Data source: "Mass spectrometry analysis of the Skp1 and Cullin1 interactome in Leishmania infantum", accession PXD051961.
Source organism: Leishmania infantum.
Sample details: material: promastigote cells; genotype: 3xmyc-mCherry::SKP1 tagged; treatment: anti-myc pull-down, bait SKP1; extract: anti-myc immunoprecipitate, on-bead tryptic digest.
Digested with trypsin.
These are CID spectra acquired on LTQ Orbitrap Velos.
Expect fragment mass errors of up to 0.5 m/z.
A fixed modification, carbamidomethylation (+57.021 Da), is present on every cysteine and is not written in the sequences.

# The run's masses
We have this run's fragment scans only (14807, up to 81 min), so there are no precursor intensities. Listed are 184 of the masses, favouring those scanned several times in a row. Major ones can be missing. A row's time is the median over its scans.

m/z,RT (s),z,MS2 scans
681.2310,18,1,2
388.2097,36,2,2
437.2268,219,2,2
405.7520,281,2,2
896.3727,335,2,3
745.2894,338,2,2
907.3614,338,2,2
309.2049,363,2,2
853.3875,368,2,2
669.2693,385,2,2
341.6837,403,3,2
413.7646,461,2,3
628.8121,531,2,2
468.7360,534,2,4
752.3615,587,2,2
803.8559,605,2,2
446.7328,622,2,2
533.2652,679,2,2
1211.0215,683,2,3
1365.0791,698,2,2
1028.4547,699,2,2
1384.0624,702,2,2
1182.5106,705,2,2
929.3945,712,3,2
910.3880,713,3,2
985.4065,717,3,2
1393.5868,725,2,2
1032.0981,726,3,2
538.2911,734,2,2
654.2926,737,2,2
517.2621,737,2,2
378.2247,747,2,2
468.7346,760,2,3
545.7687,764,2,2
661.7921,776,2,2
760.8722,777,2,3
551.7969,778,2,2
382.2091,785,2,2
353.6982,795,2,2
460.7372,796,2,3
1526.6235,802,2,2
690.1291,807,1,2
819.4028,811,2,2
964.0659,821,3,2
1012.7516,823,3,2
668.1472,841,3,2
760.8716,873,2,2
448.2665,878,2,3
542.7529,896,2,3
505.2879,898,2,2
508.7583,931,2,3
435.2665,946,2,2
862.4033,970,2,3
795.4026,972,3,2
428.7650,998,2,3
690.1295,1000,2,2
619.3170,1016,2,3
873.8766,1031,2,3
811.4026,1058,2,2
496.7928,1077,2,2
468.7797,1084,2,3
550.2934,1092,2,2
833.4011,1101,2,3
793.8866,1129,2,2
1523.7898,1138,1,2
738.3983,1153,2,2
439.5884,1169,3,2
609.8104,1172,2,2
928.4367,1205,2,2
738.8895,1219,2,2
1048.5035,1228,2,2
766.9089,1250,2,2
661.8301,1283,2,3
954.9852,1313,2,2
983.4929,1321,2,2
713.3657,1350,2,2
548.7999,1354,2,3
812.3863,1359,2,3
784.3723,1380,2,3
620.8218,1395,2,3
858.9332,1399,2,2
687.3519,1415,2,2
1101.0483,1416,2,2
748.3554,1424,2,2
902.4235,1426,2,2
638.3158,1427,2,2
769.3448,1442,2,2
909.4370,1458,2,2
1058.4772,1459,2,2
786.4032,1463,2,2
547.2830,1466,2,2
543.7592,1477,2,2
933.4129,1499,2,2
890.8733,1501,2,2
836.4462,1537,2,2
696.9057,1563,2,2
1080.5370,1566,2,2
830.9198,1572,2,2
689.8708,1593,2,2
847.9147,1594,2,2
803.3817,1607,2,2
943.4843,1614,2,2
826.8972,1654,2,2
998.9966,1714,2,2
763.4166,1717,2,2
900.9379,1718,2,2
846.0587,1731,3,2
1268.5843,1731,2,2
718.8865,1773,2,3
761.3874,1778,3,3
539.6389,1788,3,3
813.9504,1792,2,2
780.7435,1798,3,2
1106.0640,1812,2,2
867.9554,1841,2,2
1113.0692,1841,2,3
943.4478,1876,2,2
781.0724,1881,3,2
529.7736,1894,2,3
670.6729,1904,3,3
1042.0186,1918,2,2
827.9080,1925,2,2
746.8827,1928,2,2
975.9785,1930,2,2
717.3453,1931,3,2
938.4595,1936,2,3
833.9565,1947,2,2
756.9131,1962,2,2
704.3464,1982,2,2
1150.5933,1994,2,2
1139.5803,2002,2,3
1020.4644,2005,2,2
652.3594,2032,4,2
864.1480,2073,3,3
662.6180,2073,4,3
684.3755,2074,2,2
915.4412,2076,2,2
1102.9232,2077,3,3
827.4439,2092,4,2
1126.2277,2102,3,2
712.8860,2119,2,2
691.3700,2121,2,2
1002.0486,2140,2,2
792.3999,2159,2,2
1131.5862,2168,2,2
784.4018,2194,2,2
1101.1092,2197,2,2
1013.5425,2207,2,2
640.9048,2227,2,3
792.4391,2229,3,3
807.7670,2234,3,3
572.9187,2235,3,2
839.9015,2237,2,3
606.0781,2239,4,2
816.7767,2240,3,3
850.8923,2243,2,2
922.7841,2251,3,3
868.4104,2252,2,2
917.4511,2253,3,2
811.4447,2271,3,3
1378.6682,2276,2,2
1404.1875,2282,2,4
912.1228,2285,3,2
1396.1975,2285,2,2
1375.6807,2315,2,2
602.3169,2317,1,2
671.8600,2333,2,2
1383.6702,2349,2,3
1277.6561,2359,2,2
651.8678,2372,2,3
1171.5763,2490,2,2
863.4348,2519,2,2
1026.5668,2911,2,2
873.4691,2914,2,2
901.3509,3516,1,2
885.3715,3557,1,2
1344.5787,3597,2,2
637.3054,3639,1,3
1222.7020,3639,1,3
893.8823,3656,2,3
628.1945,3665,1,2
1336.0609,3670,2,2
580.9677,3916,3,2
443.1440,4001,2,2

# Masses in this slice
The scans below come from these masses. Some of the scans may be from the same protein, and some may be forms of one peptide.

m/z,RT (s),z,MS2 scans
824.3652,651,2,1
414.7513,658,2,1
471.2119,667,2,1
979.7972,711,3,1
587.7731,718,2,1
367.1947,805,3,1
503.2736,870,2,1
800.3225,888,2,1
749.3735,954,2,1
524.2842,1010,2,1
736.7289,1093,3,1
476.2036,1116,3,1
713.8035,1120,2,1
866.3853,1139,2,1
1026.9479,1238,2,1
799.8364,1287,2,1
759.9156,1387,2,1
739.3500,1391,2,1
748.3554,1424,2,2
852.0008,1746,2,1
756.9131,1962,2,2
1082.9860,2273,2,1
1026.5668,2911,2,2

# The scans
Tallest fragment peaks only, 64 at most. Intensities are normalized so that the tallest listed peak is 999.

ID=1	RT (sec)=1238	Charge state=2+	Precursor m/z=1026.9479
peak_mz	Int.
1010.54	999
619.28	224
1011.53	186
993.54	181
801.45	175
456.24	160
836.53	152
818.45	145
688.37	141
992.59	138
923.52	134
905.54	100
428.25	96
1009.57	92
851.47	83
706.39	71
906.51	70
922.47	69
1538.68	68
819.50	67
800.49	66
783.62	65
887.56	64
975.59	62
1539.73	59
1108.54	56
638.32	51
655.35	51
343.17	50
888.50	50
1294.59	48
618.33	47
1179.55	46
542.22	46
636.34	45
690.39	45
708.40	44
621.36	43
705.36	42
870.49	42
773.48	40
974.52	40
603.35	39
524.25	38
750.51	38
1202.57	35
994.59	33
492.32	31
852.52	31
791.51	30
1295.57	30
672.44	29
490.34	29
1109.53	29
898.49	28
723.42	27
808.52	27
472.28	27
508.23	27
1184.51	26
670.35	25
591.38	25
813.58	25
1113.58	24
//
What each peak is: 492.32 (y4+) | 603.35 (y5-H2O+) | 621.36 (y5+) | 750.51 (y6+) | 851.47 (y7+) | 852.52 (y7+ 13C) | 898.49 (y17++) | 905.54 (y8-NH3+) | 906.51 (y8-NH3+ 13C) | 922.47 (y8+) | 975.59 (y9-H2O+) | 993.54 (y9+) | 994.59 (y9+ 13C) | 1108.54 (y10+) | 1109.53 (y10+ 13C) | 1113.58 (b12-H2O+) | 1179.55 (y11+) | 1184.51 (b13-H2O+) | 1202.57 (b13+) | 1294.59 (y12+) | 1295.57 (y12+ 13C) | 1538.68 (y14+) | 1539.73 (y14+ 13C)
Suggested sequence: GSISGIDEDADAATEESTER
ID confidence: 99%
Protein: Cupin-like_domain/JmjC_domain_-_hydroxylase_-_putative (LINF_270019900, A0A6L0XHL7)

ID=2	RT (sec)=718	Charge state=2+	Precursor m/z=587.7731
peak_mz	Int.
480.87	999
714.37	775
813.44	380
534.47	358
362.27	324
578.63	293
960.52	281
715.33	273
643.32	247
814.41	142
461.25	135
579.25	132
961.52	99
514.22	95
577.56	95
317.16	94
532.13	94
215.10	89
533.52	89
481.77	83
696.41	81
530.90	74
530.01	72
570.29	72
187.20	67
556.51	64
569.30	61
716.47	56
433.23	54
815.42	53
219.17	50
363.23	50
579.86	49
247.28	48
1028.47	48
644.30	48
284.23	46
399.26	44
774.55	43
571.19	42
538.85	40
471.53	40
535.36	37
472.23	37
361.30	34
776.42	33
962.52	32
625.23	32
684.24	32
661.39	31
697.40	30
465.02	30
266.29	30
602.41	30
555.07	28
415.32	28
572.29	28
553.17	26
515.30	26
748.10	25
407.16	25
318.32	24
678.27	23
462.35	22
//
What each peak is: 187.20 (a2+) | 215.10 (b2+) | 266.29 (y2-H2O+) | 284.23 (y2+) | 362.27 (b3+) | 363.23 (b3+ 13C) | 399.26 (y3+) | 433.23 (a4+) | 461.25 (b4+) | 462.35 (b4+ 13C) | 480.87 (y8++) | 514.22 (y4+) | 515.30 (y4+ 13C) | 578.63 (precursor-H2O++) | 625.23 (y5-H2O+) | 643.32 (y5+) | 644.30 (y5+ 13C) | 661.39 (b6+) | 696.41 (y6-H2O+) | 714.37 (y6+) | 715.33 (y6+ 13C) | 776.42 (b7+) | 813.44 (y7+) | 814.41 (y7+ 13C) | 960.52 (y8+) | 961.52 (y8+ 13C) | 1028.47 (b9+)
Suggested sequence: DVFVAEDDHK
ID confidence: 99%
Protein: Glutaminyl_cyclase_-_putative (LINF_050014700, A0A6L0WHU8)

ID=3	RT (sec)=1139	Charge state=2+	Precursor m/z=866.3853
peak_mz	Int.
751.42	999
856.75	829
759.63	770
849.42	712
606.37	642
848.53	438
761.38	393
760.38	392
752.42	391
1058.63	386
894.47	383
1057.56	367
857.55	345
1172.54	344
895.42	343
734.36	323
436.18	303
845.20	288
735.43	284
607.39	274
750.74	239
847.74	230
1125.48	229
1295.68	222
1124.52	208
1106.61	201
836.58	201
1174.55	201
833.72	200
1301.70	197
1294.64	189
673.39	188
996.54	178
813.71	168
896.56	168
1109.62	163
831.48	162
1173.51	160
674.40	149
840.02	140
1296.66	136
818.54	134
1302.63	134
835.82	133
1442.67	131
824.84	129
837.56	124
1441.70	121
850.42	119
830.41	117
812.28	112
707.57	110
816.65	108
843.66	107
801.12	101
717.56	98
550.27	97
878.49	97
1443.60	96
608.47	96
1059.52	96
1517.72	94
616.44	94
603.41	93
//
What each peak is: 436.18 (y3+) | 606.37 (y5+) | 607.39 (y5+ 13C) | 673.39 (b6+) | 734.36 (y6+) | 759.63 (y12++) | 856.75 (precursor-H2O++) | 894.47 (y7+) | 996.54 (b8+) | 1057.56 (y8+) | 1124.52 (b9+) | 1172.54 (y9+) | 1173.51 (y9+ 13C) | 1294.64 (b11+) | 1301.70 (y10+) | 1302.63 (y10+ 13C) | 1441.70 (b12+) | 1442.67 (b12+ 13C) | 1517.72 (y12+)
Suggested sequence: LVSEEDYCQGLM(+15.99)NR at M+2
ID confidence: 99%
Protein: adenylate cyclase (LINF_170007500, A0A6L0X0Y0)

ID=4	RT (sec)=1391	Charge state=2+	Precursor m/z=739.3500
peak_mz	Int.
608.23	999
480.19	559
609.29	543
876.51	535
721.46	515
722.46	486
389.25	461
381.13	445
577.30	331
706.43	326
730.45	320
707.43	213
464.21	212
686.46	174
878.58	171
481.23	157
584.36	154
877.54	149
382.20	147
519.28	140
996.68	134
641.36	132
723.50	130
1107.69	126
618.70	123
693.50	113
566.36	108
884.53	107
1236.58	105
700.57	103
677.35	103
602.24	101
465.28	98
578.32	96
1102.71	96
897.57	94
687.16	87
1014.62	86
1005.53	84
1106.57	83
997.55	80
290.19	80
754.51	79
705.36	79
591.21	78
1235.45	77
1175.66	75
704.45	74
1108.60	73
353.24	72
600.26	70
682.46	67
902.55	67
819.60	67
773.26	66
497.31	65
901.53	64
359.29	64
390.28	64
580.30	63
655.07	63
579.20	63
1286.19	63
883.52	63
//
What each peak is: 464.21 (y3+) | 577.30 (y4+) | 578.32 (y4+ 13C) | 584.36 (b5-H2O+) | 602.24 (b5+) | 618.70 (y10++) | 641.36 (b6-H2O+) | 706.43 (y5+) | 730.45 (precursor-H2O++) | 754.51 (b7-H2O+) | 819.60 (y6+) | 876.51 (y7+) | 877.54 (y7+ 13C) | 883.52 (b8-H2O+) | 901.53 (b8+) | 996.68 (b9-H2O+) | 997.55 (b9-H2O+ 13C) | 1005.53 (y8+) | 1014.62 (b9+) | 1106.57 (y9+) | 1235.45 (y10+)
Suggested sequence: EIETEGLELCER
ID confidence: 99%
Protein: Cullin-like_protein-like_protein (LINF_240029100, A0A6L0XQK8)

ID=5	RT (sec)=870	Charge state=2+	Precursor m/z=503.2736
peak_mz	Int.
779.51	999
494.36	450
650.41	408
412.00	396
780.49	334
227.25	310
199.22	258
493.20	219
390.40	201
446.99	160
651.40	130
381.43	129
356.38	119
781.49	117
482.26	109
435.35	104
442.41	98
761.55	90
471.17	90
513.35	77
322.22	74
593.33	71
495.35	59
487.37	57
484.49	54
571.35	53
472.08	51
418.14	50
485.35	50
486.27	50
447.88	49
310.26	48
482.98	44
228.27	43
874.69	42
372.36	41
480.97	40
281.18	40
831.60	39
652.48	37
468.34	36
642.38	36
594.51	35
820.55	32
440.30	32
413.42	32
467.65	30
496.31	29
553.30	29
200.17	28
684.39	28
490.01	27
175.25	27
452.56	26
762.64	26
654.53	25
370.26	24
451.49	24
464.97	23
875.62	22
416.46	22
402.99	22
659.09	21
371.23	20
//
What each peak is: 175.25 (y1+) | 199.22 (a2+) | 227.25 (b2+) | 322.22 (y2+) | 356.38 (b3+) | 381.43 (y7-H2O++) | 390.40 (y7++) | 413.42 (b4+) | 435.35 (y3+) | 446.99 (y8++) | 482.26 (b5-H2O+) | 494.36 (precursor-H2O++) | 553.30 (b6-H2O+) | 571.35 (b6+) | 593.33 (y5+) | 594.51 (y5+ 13C) | 650.41 (y6+) | 651.40 (y6+ 13C) | 684.39 (b7+) | 779.51 (y7+) | 780.49 (y7+ 13C) | 831.60 (b8+)
Suggested sequence: LLEGSAIM(+15.99)R
ID confidence: 99%
Protein: Small ribosomal subunit protein uS4 (LINF_070012400, A0A6L0XRV2)

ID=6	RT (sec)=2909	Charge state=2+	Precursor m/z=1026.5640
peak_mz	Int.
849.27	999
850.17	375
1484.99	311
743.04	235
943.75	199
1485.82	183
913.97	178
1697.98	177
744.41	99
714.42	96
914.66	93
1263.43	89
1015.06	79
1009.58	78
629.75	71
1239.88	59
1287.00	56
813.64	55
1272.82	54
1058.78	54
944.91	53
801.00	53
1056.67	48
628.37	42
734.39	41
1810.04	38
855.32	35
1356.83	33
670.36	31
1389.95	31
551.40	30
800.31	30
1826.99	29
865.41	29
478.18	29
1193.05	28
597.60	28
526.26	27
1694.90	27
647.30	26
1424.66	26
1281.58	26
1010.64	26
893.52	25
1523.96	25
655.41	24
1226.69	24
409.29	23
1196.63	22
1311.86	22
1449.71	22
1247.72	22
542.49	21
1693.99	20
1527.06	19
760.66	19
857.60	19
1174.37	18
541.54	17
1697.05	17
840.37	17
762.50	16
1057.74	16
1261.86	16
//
What each peak is: 743.04 (y14++) | 849.27 (y16++) | 913.97 (y17++) | 943.75 (y9+) | 944.91 (y9+ 13C) | 1056.67 (y10+) | 1057.74 (y10+ 13C) | 1196.63 (b11+) | 1287.00 (y12+) | 1311.86 (b12+) | 1424.66 (b13+) | 1484.99 (y14+) | 1485.82 (y14+ 13C) | 1523.96 (b14+) | 1693.99 (b16+)
Suggested sequence: IIEPDPTDDLSDIVAVVLK
ID confidence: 99%
Protein: adenylate cyclase (LINF_170007500, A0A6L0X0Y0)

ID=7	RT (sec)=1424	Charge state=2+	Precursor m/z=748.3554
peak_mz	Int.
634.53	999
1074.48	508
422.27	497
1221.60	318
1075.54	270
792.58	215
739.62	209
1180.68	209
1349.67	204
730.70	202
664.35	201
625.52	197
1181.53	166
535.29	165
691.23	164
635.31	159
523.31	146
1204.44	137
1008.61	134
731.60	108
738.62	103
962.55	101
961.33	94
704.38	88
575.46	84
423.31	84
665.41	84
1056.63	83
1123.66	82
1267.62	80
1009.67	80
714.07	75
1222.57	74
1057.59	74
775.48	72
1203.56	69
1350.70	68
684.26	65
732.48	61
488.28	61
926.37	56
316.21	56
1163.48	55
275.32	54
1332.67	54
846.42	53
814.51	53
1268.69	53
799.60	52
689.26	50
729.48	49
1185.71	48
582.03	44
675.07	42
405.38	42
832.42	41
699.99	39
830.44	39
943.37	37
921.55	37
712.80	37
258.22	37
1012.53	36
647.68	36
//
What each peak is: 258.22 (y2-NH3+) | 275.32 (y2+) | 316.21 (b3+) | 405.38 (y3-NH3+) | 422.27 (y3+) | 423.31 (y3+ 13C) | 488.28 (b5+) | 535.29 (y4+) | 575.46 (b6+) | 625.52 (y11-H2O++) | 634.53 (y11++) | 664.35 (y5+) | 665.41 (y5+ 13C) | 691.23 (y12++) | 704.38 (b7+) | 739.62 (precursor-H2O++) | 775.48 (y6-NH3+) | 792.58 (y6+) | 814.51 (b8-H2O+) | 832.42 (b8+) | 921.55 (y7+) | 943.37 (b9-H2O+) | 961.33 (b9+) | 1008.61 (y8+) | 1009.67 (y8+ 13C) | 1056.63 (b10-H2O+) | 1074.48 (b10+) | 1075.54 (b10+ 13C) | 1123.66 (y9+) | 1163.48 (y10-NH3+) | 1180.68 (y10+) | 1181.53 (y10+ 13C) | 1203.56 (b11-H2O+) | 1204.44 (b11-NH3+) | 1221.60 (b11+) | 1222.57 (b11+ 13C) | 1267.62 (y11+) | 1268.69 (y11+ 13C) | 1332.67 (b12-NH3+) | 1349.67 (b12+) | 1350.70 (b12+ 13C)
Suggested sequence: DLSGDSEQELFQK
ID confidence: 99%
Protein: Cullin-like_protein-like_protein (LINF_240029100, A0A6L0XQK8)

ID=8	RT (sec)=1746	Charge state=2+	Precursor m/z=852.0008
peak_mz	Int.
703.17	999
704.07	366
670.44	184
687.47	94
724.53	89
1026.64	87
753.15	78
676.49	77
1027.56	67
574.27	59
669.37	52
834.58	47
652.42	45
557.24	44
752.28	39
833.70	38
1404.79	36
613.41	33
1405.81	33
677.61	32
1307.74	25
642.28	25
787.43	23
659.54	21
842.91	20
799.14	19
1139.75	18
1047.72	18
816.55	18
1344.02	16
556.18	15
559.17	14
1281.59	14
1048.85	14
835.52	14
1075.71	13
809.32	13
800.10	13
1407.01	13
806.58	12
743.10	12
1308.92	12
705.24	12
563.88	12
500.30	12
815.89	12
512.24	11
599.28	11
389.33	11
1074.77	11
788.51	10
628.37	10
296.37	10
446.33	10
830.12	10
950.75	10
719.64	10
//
What each peak is: 676.49 (b7+) | 677.61 (b7+ 13C) | 703.17 (y14++) | 1026.64 (y10+) | 1027.56 (y10+ 13C) | 1307.74 (y13+) | 1308.92 (y13+ 13C) | 1404.79 (y14+) | 1405.81 (y14+ 13C)
Suggested sequence: VVVPPALPLSTPATSPR at M+1
ID confidence: 99%
Protein: Hypothetical_protein_-_conserved (LINF_310012600, A0A6L0XVN2)

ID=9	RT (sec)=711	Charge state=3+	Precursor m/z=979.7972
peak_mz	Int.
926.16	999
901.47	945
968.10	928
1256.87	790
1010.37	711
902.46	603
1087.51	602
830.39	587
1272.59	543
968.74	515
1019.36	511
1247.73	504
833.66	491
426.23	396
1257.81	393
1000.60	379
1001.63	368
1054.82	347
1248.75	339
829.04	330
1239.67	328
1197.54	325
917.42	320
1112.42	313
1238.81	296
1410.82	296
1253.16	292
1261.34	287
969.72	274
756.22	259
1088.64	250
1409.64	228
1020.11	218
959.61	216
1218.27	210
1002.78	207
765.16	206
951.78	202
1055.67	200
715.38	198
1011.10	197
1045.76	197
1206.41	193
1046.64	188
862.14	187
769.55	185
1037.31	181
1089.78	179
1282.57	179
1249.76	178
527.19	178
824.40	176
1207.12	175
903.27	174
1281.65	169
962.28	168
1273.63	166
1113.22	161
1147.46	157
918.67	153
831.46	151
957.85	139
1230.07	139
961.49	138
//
What each peak is: 426.23 (y4+) | 527.19 (y5+) | 715.38 (y7+) | 765.16 (y15++) | 769.55 (b13++ or y21+++) | 824.40 (b14-H2O++) | 829.04 (y16++) | 830.39 (y8+) | 831.46 (y8+ 13C) | 833.66 (b14++) | 862.14 (b15++) | 901.47 (y9+) | 902.46 (y9+ 13C) | 926.16 (b16++) | 1000.60 (y10+) | 1019.36 (b18++) | 1054.82 (b19++) | 1087.51 (y11+) | 1088.64 (y11+ 13C) | 1112.42 (b20++) | 1206.41 (b22++) | 1247.73 (b23-H2O++) | 1256.87 (b23++) | 1261.34 (y23++) | 1272.59 (y13+) | 1273.63 (y13+ 13C) | 1281.65 (b11+) | 1409.64 (b12+)
Suggested sequence: SETVSQQHQQQQQQGQSVADSTTPGPR
ID confidence: 99%
Protein: Putative RNA guanylyltransferase (LINJ_32_1420, A4I7V3)

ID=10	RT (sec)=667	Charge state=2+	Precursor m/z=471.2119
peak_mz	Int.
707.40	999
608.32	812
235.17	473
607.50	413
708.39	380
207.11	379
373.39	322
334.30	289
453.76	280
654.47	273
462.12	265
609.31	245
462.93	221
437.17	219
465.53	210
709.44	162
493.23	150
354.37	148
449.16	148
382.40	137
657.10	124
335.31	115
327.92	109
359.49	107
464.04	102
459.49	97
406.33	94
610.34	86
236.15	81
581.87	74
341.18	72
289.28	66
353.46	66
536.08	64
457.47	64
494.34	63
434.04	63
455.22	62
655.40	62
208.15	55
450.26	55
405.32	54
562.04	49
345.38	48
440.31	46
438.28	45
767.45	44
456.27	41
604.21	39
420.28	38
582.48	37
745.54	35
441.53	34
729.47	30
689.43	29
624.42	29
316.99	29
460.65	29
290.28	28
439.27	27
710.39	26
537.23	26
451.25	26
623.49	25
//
What each peak is: 207.11 (a2+) | 235.17 (b2+) | 334.30 (b3+) | 354.37 (y6++) | 406.33 (y3+) | 449.16 (b4+) | 450.26 (b4+ 13C) | 462.12 (precursor-H2O++) | 493.23 (y4+) | 494.34 (y4+ 13C) | 607.50 (b6+) | 608.32 (y5+) | 609.31 (y5+ 13C) | 689.43 (y6-H2O+) | 707.40 (y6+) | 708.39 (y6+ 13C) | 767.45 (b7+)
Suggested sequence: SFVDSACR
ID confidence: 98%
Protein: 40S ribosomal protein S3 (LINF_150017600, A0A6L0WV50)

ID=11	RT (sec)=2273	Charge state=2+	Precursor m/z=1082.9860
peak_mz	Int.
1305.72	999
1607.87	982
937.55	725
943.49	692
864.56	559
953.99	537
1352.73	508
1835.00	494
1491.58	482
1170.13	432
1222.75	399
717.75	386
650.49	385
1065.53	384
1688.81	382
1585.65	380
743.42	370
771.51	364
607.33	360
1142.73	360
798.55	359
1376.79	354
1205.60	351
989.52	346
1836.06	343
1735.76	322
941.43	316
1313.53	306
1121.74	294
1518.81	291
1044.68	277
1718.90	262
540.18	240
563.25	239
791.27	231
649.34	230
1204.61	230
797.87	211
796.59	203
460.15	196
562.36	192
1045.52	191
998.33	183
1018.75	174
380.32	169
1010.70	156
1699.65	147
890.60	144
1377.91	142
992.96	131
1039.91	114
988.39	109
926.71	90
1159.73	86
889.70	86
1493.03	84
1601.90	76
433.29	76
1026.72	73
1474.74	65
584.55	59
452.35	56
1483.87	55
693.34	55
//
What each peak is: 433.29 (y5+) | 562.36 (y6+) | 649.34 (y7+) | 771.51 (b7-H2O+) | 796.59 (y8+) | 943.49 (y9+) | 989.52 (b9-H2O+) | 1026.72 (y10-H2O+) | 1044.68 (y10+) | 1045.52 (y10+ 13C) | 1121.74 (b10+) | 1204.61 (b11-H2O+) | 1222.75 (b11+) | 1305.72 (y12+) | 1376.79 (y13+) | 1377.91 (y13+ 13C) | 1474.74 (y14-NH3+) | 1491.58 (y14+) | 1718.90 (y16-NH3+) | 1735.76 (y16+) | 1835.00 (y17+) | 1836.06 (y17+ 13C)
Suggested sequence: CIGVEDDAFNTFFSETGAGK
ID confidence: 99%
Protein: Tubulin alpha chain (LINJ_13_1460, E9AGK7)

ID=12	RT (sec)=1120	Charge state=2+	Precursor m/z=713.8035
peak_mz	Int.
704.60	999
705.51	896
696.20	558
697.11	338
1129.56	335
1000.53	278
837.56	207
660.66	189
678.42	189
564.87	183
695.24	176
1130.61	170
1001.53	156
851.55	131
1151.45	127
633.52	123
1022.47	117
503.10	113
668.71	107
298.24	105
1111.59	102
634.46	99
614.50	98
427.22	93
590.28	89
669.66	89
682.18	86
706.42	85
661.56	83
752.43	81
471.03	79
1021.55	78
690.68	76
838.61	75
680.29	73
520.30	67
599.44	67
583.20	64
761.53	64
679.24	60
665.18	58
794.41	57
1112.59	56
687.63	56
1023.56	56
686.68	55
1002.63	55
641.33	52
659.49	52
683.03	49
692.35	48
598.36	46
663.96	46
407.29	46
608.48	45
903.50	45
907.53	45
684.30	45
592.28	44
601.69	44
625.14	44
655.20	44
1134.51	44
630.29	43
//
What each peak is: 298.24 (b2+) | 427.22 (b3+) | 520.30 (y4+) | 590.28 (b4+) | 633.52 (y5+) | 704.60 (precursor-H2O++) | 794.41 (b6+) | 837.56 (y7+) | 838.61 (y7+ 13C) | 907.53 (b7+) | 1000.53 (y8+) | 1001.53 (y8+ 13C) | 1022.47 (b8+) | 1023.56 (b8+ 13C) | 1111.59 (y9-H2O+) | 1129.56 (y9+) | 1130.61 (y9+ 13C) | 1151.45 (b9+)
Suggested sequence: CHEYGFLDEEK
ID confidence: 99%
Protein: Small ribosomal subunit protein uS4 (LINF_070012400, A0A6L0XRV2)

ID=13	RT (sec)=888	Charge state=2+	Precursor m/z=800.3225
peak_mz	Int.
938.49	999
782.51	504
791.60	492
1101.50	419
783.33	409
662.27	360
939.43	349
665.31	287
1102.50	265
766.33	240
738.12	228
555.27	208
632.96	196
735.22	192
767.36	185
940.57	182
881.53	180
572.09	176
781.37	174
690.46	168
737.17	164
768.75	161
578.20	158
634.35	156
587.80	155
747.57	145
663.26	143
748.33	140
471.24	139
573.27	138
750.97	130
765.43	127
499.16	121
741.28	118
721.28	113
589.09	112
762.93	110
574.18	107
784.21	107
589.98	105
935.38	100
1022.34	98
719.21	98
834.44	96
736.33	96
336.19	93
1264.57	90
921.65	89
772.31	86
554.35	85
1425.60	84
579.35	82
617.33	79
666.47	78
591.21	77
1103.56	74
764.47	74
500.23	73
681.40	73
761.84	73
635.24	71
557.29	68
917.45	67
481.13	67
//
What each peak is: 336.19 (b3+) | 471.24 (a4+) | 481.13 (b4-H2O+) | 499.16 (b4+) | 578.20 (y5+) | 632.96 (y11++) | 634.35 (a5+) | 662.27 (b5+) | 663.26 (b5+ 13C) | 665.31 (y6+) | 666.47 (y6+ 13C) | 681.40 (y12-H2O++) | 690.46 (y12++) | 719.21 (b6+) | 766.33 (y7+) | 791.60 (precursor-H2O++) | 834.44 (b7+) | 881.53 (y8+) | 917.45 (b8-H2O+) | 935.38 (b8+) | 938.49 (y9+) | 939.43 (y9+ 13C) | 1022.34 (b9+) | 1101.50 (y10+) | 1102.50 (y10+ 13C) | 1264.57 (y11+) | 1425.60 (b13+)
Suggested sequence: GYDYYGDTSNM(+15.99)AAR
ID confidence: 99%
Protein: adenylate cyclase (LINF_170007500, A0A6L0X0Y0)

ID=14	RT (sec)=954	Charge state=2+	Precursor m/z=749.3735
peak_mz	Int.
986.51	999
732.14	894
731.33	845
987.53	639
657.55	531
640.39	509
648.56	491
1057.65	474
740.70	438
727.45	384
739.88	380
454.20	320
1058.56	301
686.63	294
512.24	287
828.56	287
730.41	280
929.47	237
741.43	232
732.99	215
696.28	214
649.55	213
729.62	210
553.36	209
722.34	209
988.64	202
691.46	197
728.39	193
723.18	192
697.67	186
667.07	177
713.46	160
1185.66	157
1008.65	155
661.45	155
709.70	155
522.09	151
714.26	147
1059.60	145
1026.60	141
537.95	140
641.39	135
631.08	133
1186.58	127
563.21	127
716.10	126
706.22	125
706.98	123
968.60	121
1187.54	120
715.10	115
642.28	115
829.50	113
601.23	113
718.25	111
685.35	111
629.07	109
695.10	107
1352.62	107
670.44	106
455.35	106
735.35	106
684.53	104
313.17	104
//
What each peak is: 313.17 (b3+) | 454.20 (y3+) | 455.35 (y3+ 13C) | 512.24 (b5+) | 553.36 (y4+) | 640.39 (y5+) | 641.39 (y5+ 13C) | 648.56 (y12-H2O++) | 657.55 (y12++) | 670.44 (b7+) | 727.45 (y6+) | 728.39 (y6+ 13C) | 740.70 (precursor-H2O++) | 828.56 (y7+) | 829.50 (y7+ 13C) | 929.47 (y8+) | 986.51 (y9+) | 987.53 (y9+ 13C) | 1026.60 (b11-H2O+) | 1057.65 (y10+) | 1058.56 (y10+ 13C) | 1185.66 (y11+)
Suggested sequence: LAQQAGTTSSVCFK
ID confidence: 99%
Protein: U3 small nucleolar RNA-associated protein 6 N-terminal domain-containing protein (LINJ_35_1980, A4IB97)

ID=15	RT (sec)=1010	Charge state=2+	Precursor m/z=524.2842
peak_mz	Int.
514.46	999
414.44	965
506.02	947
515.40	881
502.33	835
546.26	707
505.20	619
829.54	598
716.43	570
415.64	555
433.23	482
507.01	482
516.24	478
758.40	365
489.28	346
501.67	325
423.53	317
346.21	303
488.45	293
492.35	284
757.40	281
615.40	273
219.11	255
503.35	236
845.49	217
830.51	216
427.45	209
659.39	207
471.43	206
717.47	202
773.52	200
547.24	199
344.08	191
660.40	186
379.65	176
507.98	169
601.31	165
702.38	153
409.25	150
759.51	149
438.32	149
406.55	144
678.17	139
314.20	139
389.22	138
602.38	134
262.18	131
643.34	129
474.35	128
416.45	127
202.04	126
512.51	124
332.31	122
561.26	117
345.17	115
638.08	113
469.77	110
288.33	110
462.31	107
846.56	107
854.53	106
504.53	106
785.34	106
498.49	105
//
What each peak is: 219.11 (b2+) | 314.20 (b3-H2O+) | 332.31 (b3+) | 346.21 (y4+) | 389.22 (b4+) | 433.23 (y5+) | 502.33 (b5+) | 503.35 (b5+ 13C) | 546.26 (y6+) | 547.24 (y6+ 13C) | 615.40 (b6+) | 659.39 (y7+) | 702.38 (b7+) | 716.43 (y8+) | 717.47 (y8+ 13C) | 829.54 (y9+) | 830.51 (y9+ 13C)
Suggested sequence: AM(+15.99)IGIISGGGR
ID confidence: 99%
Protein: Putative 60S ribosomal protein L2 (LINJ_32_4050, A4I8K8)

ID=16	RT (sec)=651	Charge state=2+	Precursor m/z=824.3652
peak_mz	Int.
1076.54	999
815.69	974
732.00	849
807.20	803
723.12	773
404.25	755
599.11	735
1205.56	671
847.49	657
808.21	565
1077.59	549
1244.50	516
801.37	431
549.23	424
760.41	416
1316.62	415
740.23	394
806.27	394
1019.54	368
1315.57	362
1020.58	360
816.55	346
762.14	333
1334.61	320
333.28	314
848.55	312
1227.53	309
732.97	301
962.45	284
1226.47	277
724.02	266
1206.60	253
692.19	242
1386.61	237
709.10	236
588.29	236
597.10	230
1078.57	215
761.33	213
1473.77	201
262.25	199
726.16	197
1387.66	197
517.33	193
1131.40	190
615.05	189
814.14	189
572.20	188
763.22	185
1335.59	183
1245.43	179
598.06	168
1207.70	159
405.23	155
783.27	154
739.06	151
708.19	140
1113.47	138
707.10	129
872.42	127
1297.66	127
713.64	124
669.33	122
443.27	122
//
What each peak is: 262.25 (y2+) | 333.28 (y3+) | 404.25 (y4+) | 405.23 (y4+ 13C) | 443.27 (b4+) | 517.33 (y5+) | 572.20 (b5+) | 588.29 (y6+) | 669.33 (b7-NH3+) | 732.00 (y15++) | 760.41 (y8+) | 761.33 (y8+ 13C) | 783.27 (b8-H2O+) | 801.37 (b8+) | 815.69 (precursor-H2O++) | 847.49 (y9+) | 848.55 (y9+ 13C) | 962.45 (y10+) | 1019.54 (y11+) | 1076.54 (y12+) | 1077.59 (y12+ 13C) | 1113.47 (b12-H2O+) | 1131.40 (b12+) | 1205.56 (y13+) | 1206.60 (y13+ 13C) | 1226.47 (b13-H2O+) | 1227.53 (b13-NH3+) | 1244.50 (b13+) | 1245.43 (b13+ 13C) | 1315.57 (b14+) | 1334.61 (y14+) | 1335.59 (y14+ 13C) | 1386.61 (b15+) | 1387.66 (b15+ 13C) | 1473.77 (b16+)
Suggested sequence: GQQEEGGDSGDALAASR
ID confidence: 99%
Protein: U3 small nucleolar RNA-associated protein 6 N-terminal domain-containing protein (LINJ_35_1980, A4IB97)

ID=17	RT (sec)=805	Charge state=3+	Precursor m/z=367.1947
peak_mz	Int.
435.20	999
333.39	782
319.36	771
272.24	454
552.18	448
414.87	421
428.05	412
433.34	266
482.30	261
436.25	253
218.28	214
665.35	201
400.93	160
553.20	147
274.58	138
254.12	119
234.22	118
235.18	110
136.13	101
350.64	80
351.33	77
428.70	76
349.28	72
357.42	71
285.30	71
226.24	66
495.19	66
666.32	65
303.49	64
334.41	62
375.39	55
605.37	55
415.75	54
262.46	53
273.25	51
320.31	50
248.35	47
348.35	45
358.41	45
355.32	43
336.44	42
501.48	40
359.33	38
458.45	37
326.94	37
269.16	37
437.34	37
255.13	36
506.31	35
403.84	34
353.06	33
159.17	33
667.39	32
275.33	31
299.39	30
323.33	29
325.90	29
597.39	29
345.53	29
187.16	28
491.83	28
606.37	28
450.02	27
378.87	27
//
What each peak is: 136.13 (imm Y) | 218.28 (y3++) | 254.12 (y2-H2O+) | 272.24 (y2+) | 274.58 (y4++) | 333.39 (b6++) | 414.87 (b7++) | 433.34 (y7++) | 435.20 (y3+) | 436.25 (y3+ 13C) | 495.19 (b4+) | 552.18 (b5+) | 553.20 (b5+ 13C) | 605.37 (y5+) | 606.37 (y5+ 13C) | 665.35 (b6+) | 666.32 (b6+ 13C)
Suggested sequence: PHPYGIYPR
ID confidence: 99%
Protein: Cupin-like_domain/JmjC_domain_-_hydroxylase_-_putative (LINF_270019900, A0A6L0XHL7)

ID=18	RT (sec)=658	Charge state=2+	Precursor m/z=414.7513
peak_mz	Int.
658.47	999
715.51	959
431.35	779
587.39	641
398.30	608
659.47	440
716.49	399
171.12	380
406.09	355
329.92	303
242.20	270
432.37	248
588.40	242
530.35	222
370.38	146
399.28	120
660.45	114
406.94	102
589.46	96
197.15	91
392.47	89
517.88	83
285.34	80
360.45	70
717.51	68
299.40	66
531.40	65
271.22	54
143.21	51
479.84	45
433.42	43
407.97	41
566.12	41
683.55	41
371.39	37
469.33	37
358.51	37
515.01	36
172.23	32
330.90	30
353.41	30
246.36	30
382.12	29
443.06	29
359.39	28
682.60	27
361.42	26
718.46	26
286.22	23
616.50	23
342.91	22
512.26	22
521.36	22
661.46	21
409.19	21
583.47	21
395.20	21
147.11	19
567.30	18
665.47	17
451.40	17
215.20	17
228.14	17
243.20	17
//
What each peak is: 143.21 (a2+) | 147.11 (y1+) | 171.12 (b2+) | 242.20 (b3+) | 246.36 (y2+) | 271.22 (a4+) | 329.92 (y7++) | 398.30 (b5+) | 399.28 (b5+ 13C) | 406.09 (precursor-H2O++) | 431.35 (y4+) | 432.37 (y4+ 13C) | 451.40 (b6-H2O+) | 469.33 (b6+) | 530.35 (y5+) | 531.40 (y5+ 13C) | 583.47 (b7+) | 587.39 (y6+) | 588.40 (y6+ 13C) | 658.47 (y7+) | 659.47 (y7+ 13C) | 715.51 (y8+) | 716.49 (y8+ 13C)
Suggested sequence: IGAGVANVK
ID confidence: 99%
Protein: Oxidoreductase_-_putative (LINF_360050900, A0A6L0Y2L2)

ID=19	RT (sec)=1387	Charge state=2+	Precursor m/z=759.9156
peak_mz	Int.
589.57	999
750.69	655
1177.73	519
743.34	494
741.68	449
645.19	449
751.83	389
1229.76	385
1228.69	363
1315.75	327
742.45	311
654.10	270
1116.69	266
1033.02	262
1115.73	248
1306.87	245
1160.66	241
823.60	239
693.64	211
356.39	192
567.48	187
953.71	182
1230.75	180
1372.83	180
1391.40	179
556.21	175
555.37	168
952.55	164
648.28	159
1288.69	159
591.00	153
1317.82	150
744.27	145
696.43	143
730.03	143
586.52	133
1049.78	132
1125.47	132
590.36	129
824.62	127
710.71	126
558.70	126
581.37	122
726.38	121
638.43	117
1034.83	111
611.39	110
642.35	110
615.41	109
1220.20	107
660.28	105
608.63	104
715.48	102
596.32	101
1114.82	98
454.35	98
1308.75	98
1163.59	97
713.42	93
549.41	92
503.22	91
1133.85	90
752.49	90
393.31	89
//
What each peak is: 549.41 (y5-H2O+) | 567.48 (y5+) | 589.57 (y10++) | 654.10 (y11++) | 696.43 (y6+) | 710.71 (y12++) | 750.69 (precursor-H2O++) | 823.60 (b7+) | 824.62 (b7+ 13C) | 952.55 (b8+) | 1115.73 (b9+) | 1160.66 (y10-NH3+) | 1177.73 (y10+) | 1228.69 (b10+) | 1306.87 (y11+) | 1315.75 (b11+) | 1372.83 (b12+)
Suggested sequence: VLEPLRDEYLSGK
ID confidence: 99%
Protein: Cullin-like_protein-like_protein (LINF_240029100, A0A6L0XQK8)

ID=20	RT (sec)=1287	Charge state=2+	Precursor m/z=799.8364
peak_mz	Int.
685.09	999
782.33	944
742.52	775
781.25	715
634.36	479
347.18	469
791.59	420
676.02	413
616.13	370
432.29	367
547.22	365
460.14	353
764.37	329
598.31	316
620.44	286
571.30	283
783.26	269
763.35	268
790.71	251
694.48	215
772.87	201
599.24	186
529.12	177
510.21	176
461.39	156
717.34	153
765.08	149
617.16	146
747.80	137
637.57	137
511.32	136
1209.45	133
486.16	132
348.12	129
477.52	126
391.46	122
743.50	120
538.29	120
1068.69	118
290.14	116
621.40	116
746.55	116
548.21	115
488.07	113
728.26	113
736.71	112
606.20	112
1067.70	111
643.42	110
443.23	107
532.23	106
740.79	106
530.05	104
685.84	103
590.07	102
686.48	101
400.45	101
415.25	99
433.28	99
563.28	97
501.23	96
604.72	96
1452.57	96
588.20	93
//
What each peak is: 391.46 (y3+) | 532.23 (b5+) | 538.29 (y4+) | 620.44 (y10++) | 685.09 (y11++) | 694.48 (y5+) | 742.52 (y12++) | 790.71 (precursor-H2O++) | 1067.70 (y8+) | 1452.57 (b12+)
Suggested sequence: DDEGDDEERFPFK
ID confidence: 90%
Protein: 60S_ribosomal_protein_L5_-_putative (LINF_350023700, A0A6L0XRP1)

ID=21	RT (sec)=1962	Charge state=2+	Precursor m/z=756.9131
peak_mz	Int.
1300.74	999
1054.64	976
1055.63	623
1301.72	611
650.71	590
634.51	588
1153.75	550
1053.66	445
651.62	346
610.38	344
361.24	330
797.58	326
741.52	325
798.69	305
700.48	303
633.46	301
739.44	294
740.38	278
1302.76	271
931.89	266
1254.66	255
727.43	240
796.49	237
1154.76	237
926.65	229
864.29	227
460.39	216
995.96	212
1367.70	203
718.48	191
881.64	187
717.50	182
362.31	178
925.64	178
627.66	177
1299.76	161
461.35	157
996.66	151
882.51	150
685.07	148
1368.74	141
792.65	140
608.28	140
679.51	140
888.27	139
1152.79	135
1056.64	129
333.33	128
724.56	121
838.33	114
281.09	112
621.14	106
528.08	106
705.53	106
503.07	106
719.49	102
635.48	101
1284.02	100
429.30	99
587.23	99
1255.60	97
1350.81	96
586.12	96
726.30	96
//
What each peak is: 333.33 (a3+) | 361.24 (b3+) | 460.39 (b4+) | 633.46 (y5+) | 650.71 (y10++) | 717.50 (b6+) | 796.49 (y6+) | 925.64 (y7+) | 1053.66 (y8+) | 1152.79 (y9+) | 1299.76 (y10+)
Suggested sequence: NVFVQEYPLYLK
ID confidence: 70%
Protein: Hypothetical_protein_-_conserved (LINF_230008800, A0A6L0XGJ7), if the peptide is right

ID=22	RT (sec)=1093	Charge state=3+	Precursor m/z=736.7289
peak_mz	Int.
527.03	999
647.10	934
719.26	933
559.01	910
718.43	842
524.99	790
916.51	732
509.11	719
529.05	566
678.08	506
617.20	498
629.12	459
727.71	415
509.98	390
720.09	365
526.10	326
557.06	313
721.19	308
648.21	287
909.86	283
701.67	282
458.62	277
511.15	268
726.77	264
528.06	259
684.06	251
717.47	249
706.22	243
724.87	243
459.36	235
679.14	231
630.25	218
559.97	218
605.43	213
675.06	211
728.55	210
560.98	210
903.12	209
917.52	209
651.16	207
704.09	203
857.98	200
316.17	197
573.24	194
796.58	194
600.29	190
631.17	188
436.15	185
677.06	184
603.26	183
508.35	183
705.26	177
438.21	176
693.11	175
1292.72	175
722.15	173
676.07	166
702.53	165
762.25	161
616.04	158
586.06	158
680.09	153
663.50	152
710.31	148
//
What each peak is: 438.21 (b4+) | 559.01 (y10++) | 605.43 (b6-NH3+) | 647.10 (b13++ or y5+) | 717.47 (b7-H2O+) | 718.43 (b7-NH3+) | 909.86 (b18++) | 916.51 (y8+) | 917.52 (y8+ 13C) | 1292.72 (b13+)
Suggested sequence: VPLKPSLSAQAAEPATQQPM(+15.99)K
ID confidence: 45%
Lower-ranked matches: VPLKPSLSAQAAEP(+15.99)ATQQPMK [5%]
Too few site-determining ions to place the modification firmly.
Protein: Glutaminyl_cyclase_-_putative (LINF_050014700, A0A6L0WHU8), if the peptide is right

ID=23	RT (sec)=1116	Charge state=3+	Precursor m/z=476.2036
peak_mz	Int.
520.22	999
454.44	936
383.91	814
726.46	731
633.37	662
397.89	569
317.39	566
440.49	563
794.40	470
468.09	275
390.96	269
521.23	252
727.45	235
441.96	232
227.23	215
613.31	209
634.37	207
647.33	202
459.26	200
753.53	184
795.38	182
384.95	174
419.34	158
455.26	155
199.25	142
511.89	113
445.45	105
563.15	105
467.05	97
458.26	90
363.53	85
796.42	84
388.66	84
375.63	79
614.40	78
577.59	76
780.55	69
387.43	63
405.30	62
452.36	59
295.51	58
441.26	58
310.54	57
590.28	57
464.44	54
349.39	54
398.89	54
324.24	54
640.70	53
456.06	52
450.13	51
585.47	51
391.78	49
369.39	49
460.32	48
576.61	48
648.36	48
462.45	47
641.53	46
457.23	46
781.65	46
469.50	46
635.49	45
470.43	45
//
The same neutral mass as scan 12, at another charge and at about the same time. Shared peaks include scan 12's b4+, b6+, y4+ and y5+.
What each peak is: 317.39 (y5++) | 324.24 (b5++) | 388.66 (b6-H2O++) | 390.96 (y6++) | 397.89 (b6++) | 405.30 (y3+) | 419.34 (y7++) | 445.45 (b7-H2O++) | 454.44 (b7++) | 511.89 (b8++) | 520.22 (y4+) | 521.23 (y4+ 13C) | 590.28 (b4+) | 633.37 (y5+) | 634.37 (y5+ 13C) | 647.33 (b5+) | 648.36 (b5+ 13C) | 780.55 (y6+) | 794.40 (b6+) | 795.38 (b6+ 13C)
Suggested sequence: CHEYGFLDEEK
ID confidence: 99%
Protein: Small ribosomal subunit protein uS4 (LINF_070012400, A0A6L0XRV2)

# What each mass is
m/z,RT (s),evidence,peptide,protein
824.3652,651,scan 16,GQQEEGGDSGDALAASR,U3 small nucleolar RNA-associated protein 6 N-terminal domain-containing protein (A4IB97)
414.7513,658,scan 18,IGAGVANVK,Oxidoreductase_-_putative (A0A6L0Y2L2)
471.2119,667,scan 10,SFVDSACR,40S ribosomal protein S3 (A0A6L0WV50)
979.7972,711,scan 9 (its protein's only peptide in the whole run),SETVSQQHQQQQQQGQSVADSTTPGPR,Putative RNA guanylyltransferase (A4I7V3) (rests on one peptide)
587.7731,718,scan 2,DVFVAEDDHK,Glutaminyl_cyclase_-_putative (A0A6L0WHU8)
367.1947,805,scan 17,PHPYGIYPR,Cupin-like_domain/JmjC_domain_-_hydroxylase_-_putative (A0A6L0XHL7)
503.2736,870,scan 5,LLEGSAIM(+15.99)R,Small ribosomal subunit protein uS4 (A0A6L0XRV2)
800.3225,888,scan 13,GYDYYGDTSNM(+15.99)AAR,adenylate cyclase (A0A6L0X0Y0)
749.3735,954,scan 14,LAQQAGTTSSVCFK,U3 small nucleolar RNA-associated protein 6 N-terminal domain-containing protein (A4IB97)
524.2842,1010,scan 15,AM(+15.99)IGIISGGGR,Putative 60S ribosomal protein L2 (A4I8K8)
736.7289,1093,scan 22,VPLKPSLSAQAAEPATQQPM(+15.99)K (only a guess),"Glutaminyl_cyclase_-_putative (A0A6L0WHU8), if the peptide is right"
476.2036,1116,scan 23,CHEYGFLDEEK,Small ribosomal subunit protein uS4 (A0A6L0XRV2)
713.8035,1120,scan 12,CHEYGFLDEEK,Small ribosomal subunit protein uS4 (A0A6L0XRV2)
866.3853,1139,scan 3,LVSEEDYCQGLM(+15.99)NR at M+2,adenylate cyclase (A0A6L0X0Y0)
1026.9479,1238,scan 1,GSISGIDEDADAATEESTER,Cupin-like_domain/JmjC_domain_-_hydroxylase_-_putative (A0A6L0XHL7)
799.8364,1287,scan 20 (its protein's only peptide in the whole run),DDEGDDEERFPFK,60S_ribosomal_protein_L5_-_putative (A0A6L0XRP1) (rests on one peptide)
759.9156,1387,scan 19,VLEPLRDEYLSGK,Cullin-like_protein-like_protein (A0A6L0XQK8)
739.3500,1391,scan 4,EIETEGLELCER,Cullin-like_protein-like_protein (A0A6L0XQK8)
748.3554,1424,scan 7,DLSGDSEQELFQK,Cullin-like_protein-like_protein (A0A6L0XQK8)
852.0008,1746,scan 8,VVVPPALPLSTPATSPR at M+1,Hypothetical_protein_-_conserved (A0A6L0XVN2)
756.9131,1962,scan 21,NVFVQEYPLYLK (uncertain),"Hypothetical_protein_-_conserved (A0A6L0XGJ7), if the peptide is right"
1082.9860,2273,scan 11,CIGVEDDAFNTFFSETGAGK,Tubulin alpha chain (E9AGK7)
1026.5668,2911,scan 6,IIEPDPTDDLSDIVAVVLK,adenylate cyclase (A0A6L0X0Y0)

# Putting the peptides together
- Scans 1 and 17: 2 peptides of Cupin-like_domain/JmjC_domain_-_hydroxylase_-_putative (LINF_270019900, A0A6L0XHL7). These scans cover residues 7-15 and 524-543 of its 600 residues.
- Scans 3, 6 and 13: 3 peptides of adenylate cyclase (LINF_170007500, A0A6L0X0Y0). These scans cover residues 111-129, 1077-1090 and 1226-1239 of its 1399 residues.
- Scans 4, 7 and 19: 3 peptides of Cullin-like_protein-like_protein (LINF_240029100, A0A6L0XQK8). These scans cover residues 83-95, 313-324 and 535-547 of its 744 residues.
- Scans 5, 12 and 23: 2 peptides of Small ribosomal subunit protein uS4 (LINF_070012400, A0A6L0XRV2). These scans cover residues 69-77 and 79-89 of its 190 residues.
- Scans 14 and 16: 2 peptides of U3 small nucleolar RNA-associated protein 6 N-terminal domain-containing protein (LINJ_35_1980, A4IB97). These scans cover residues 662-678 and 993-1006 of its 1061 residues.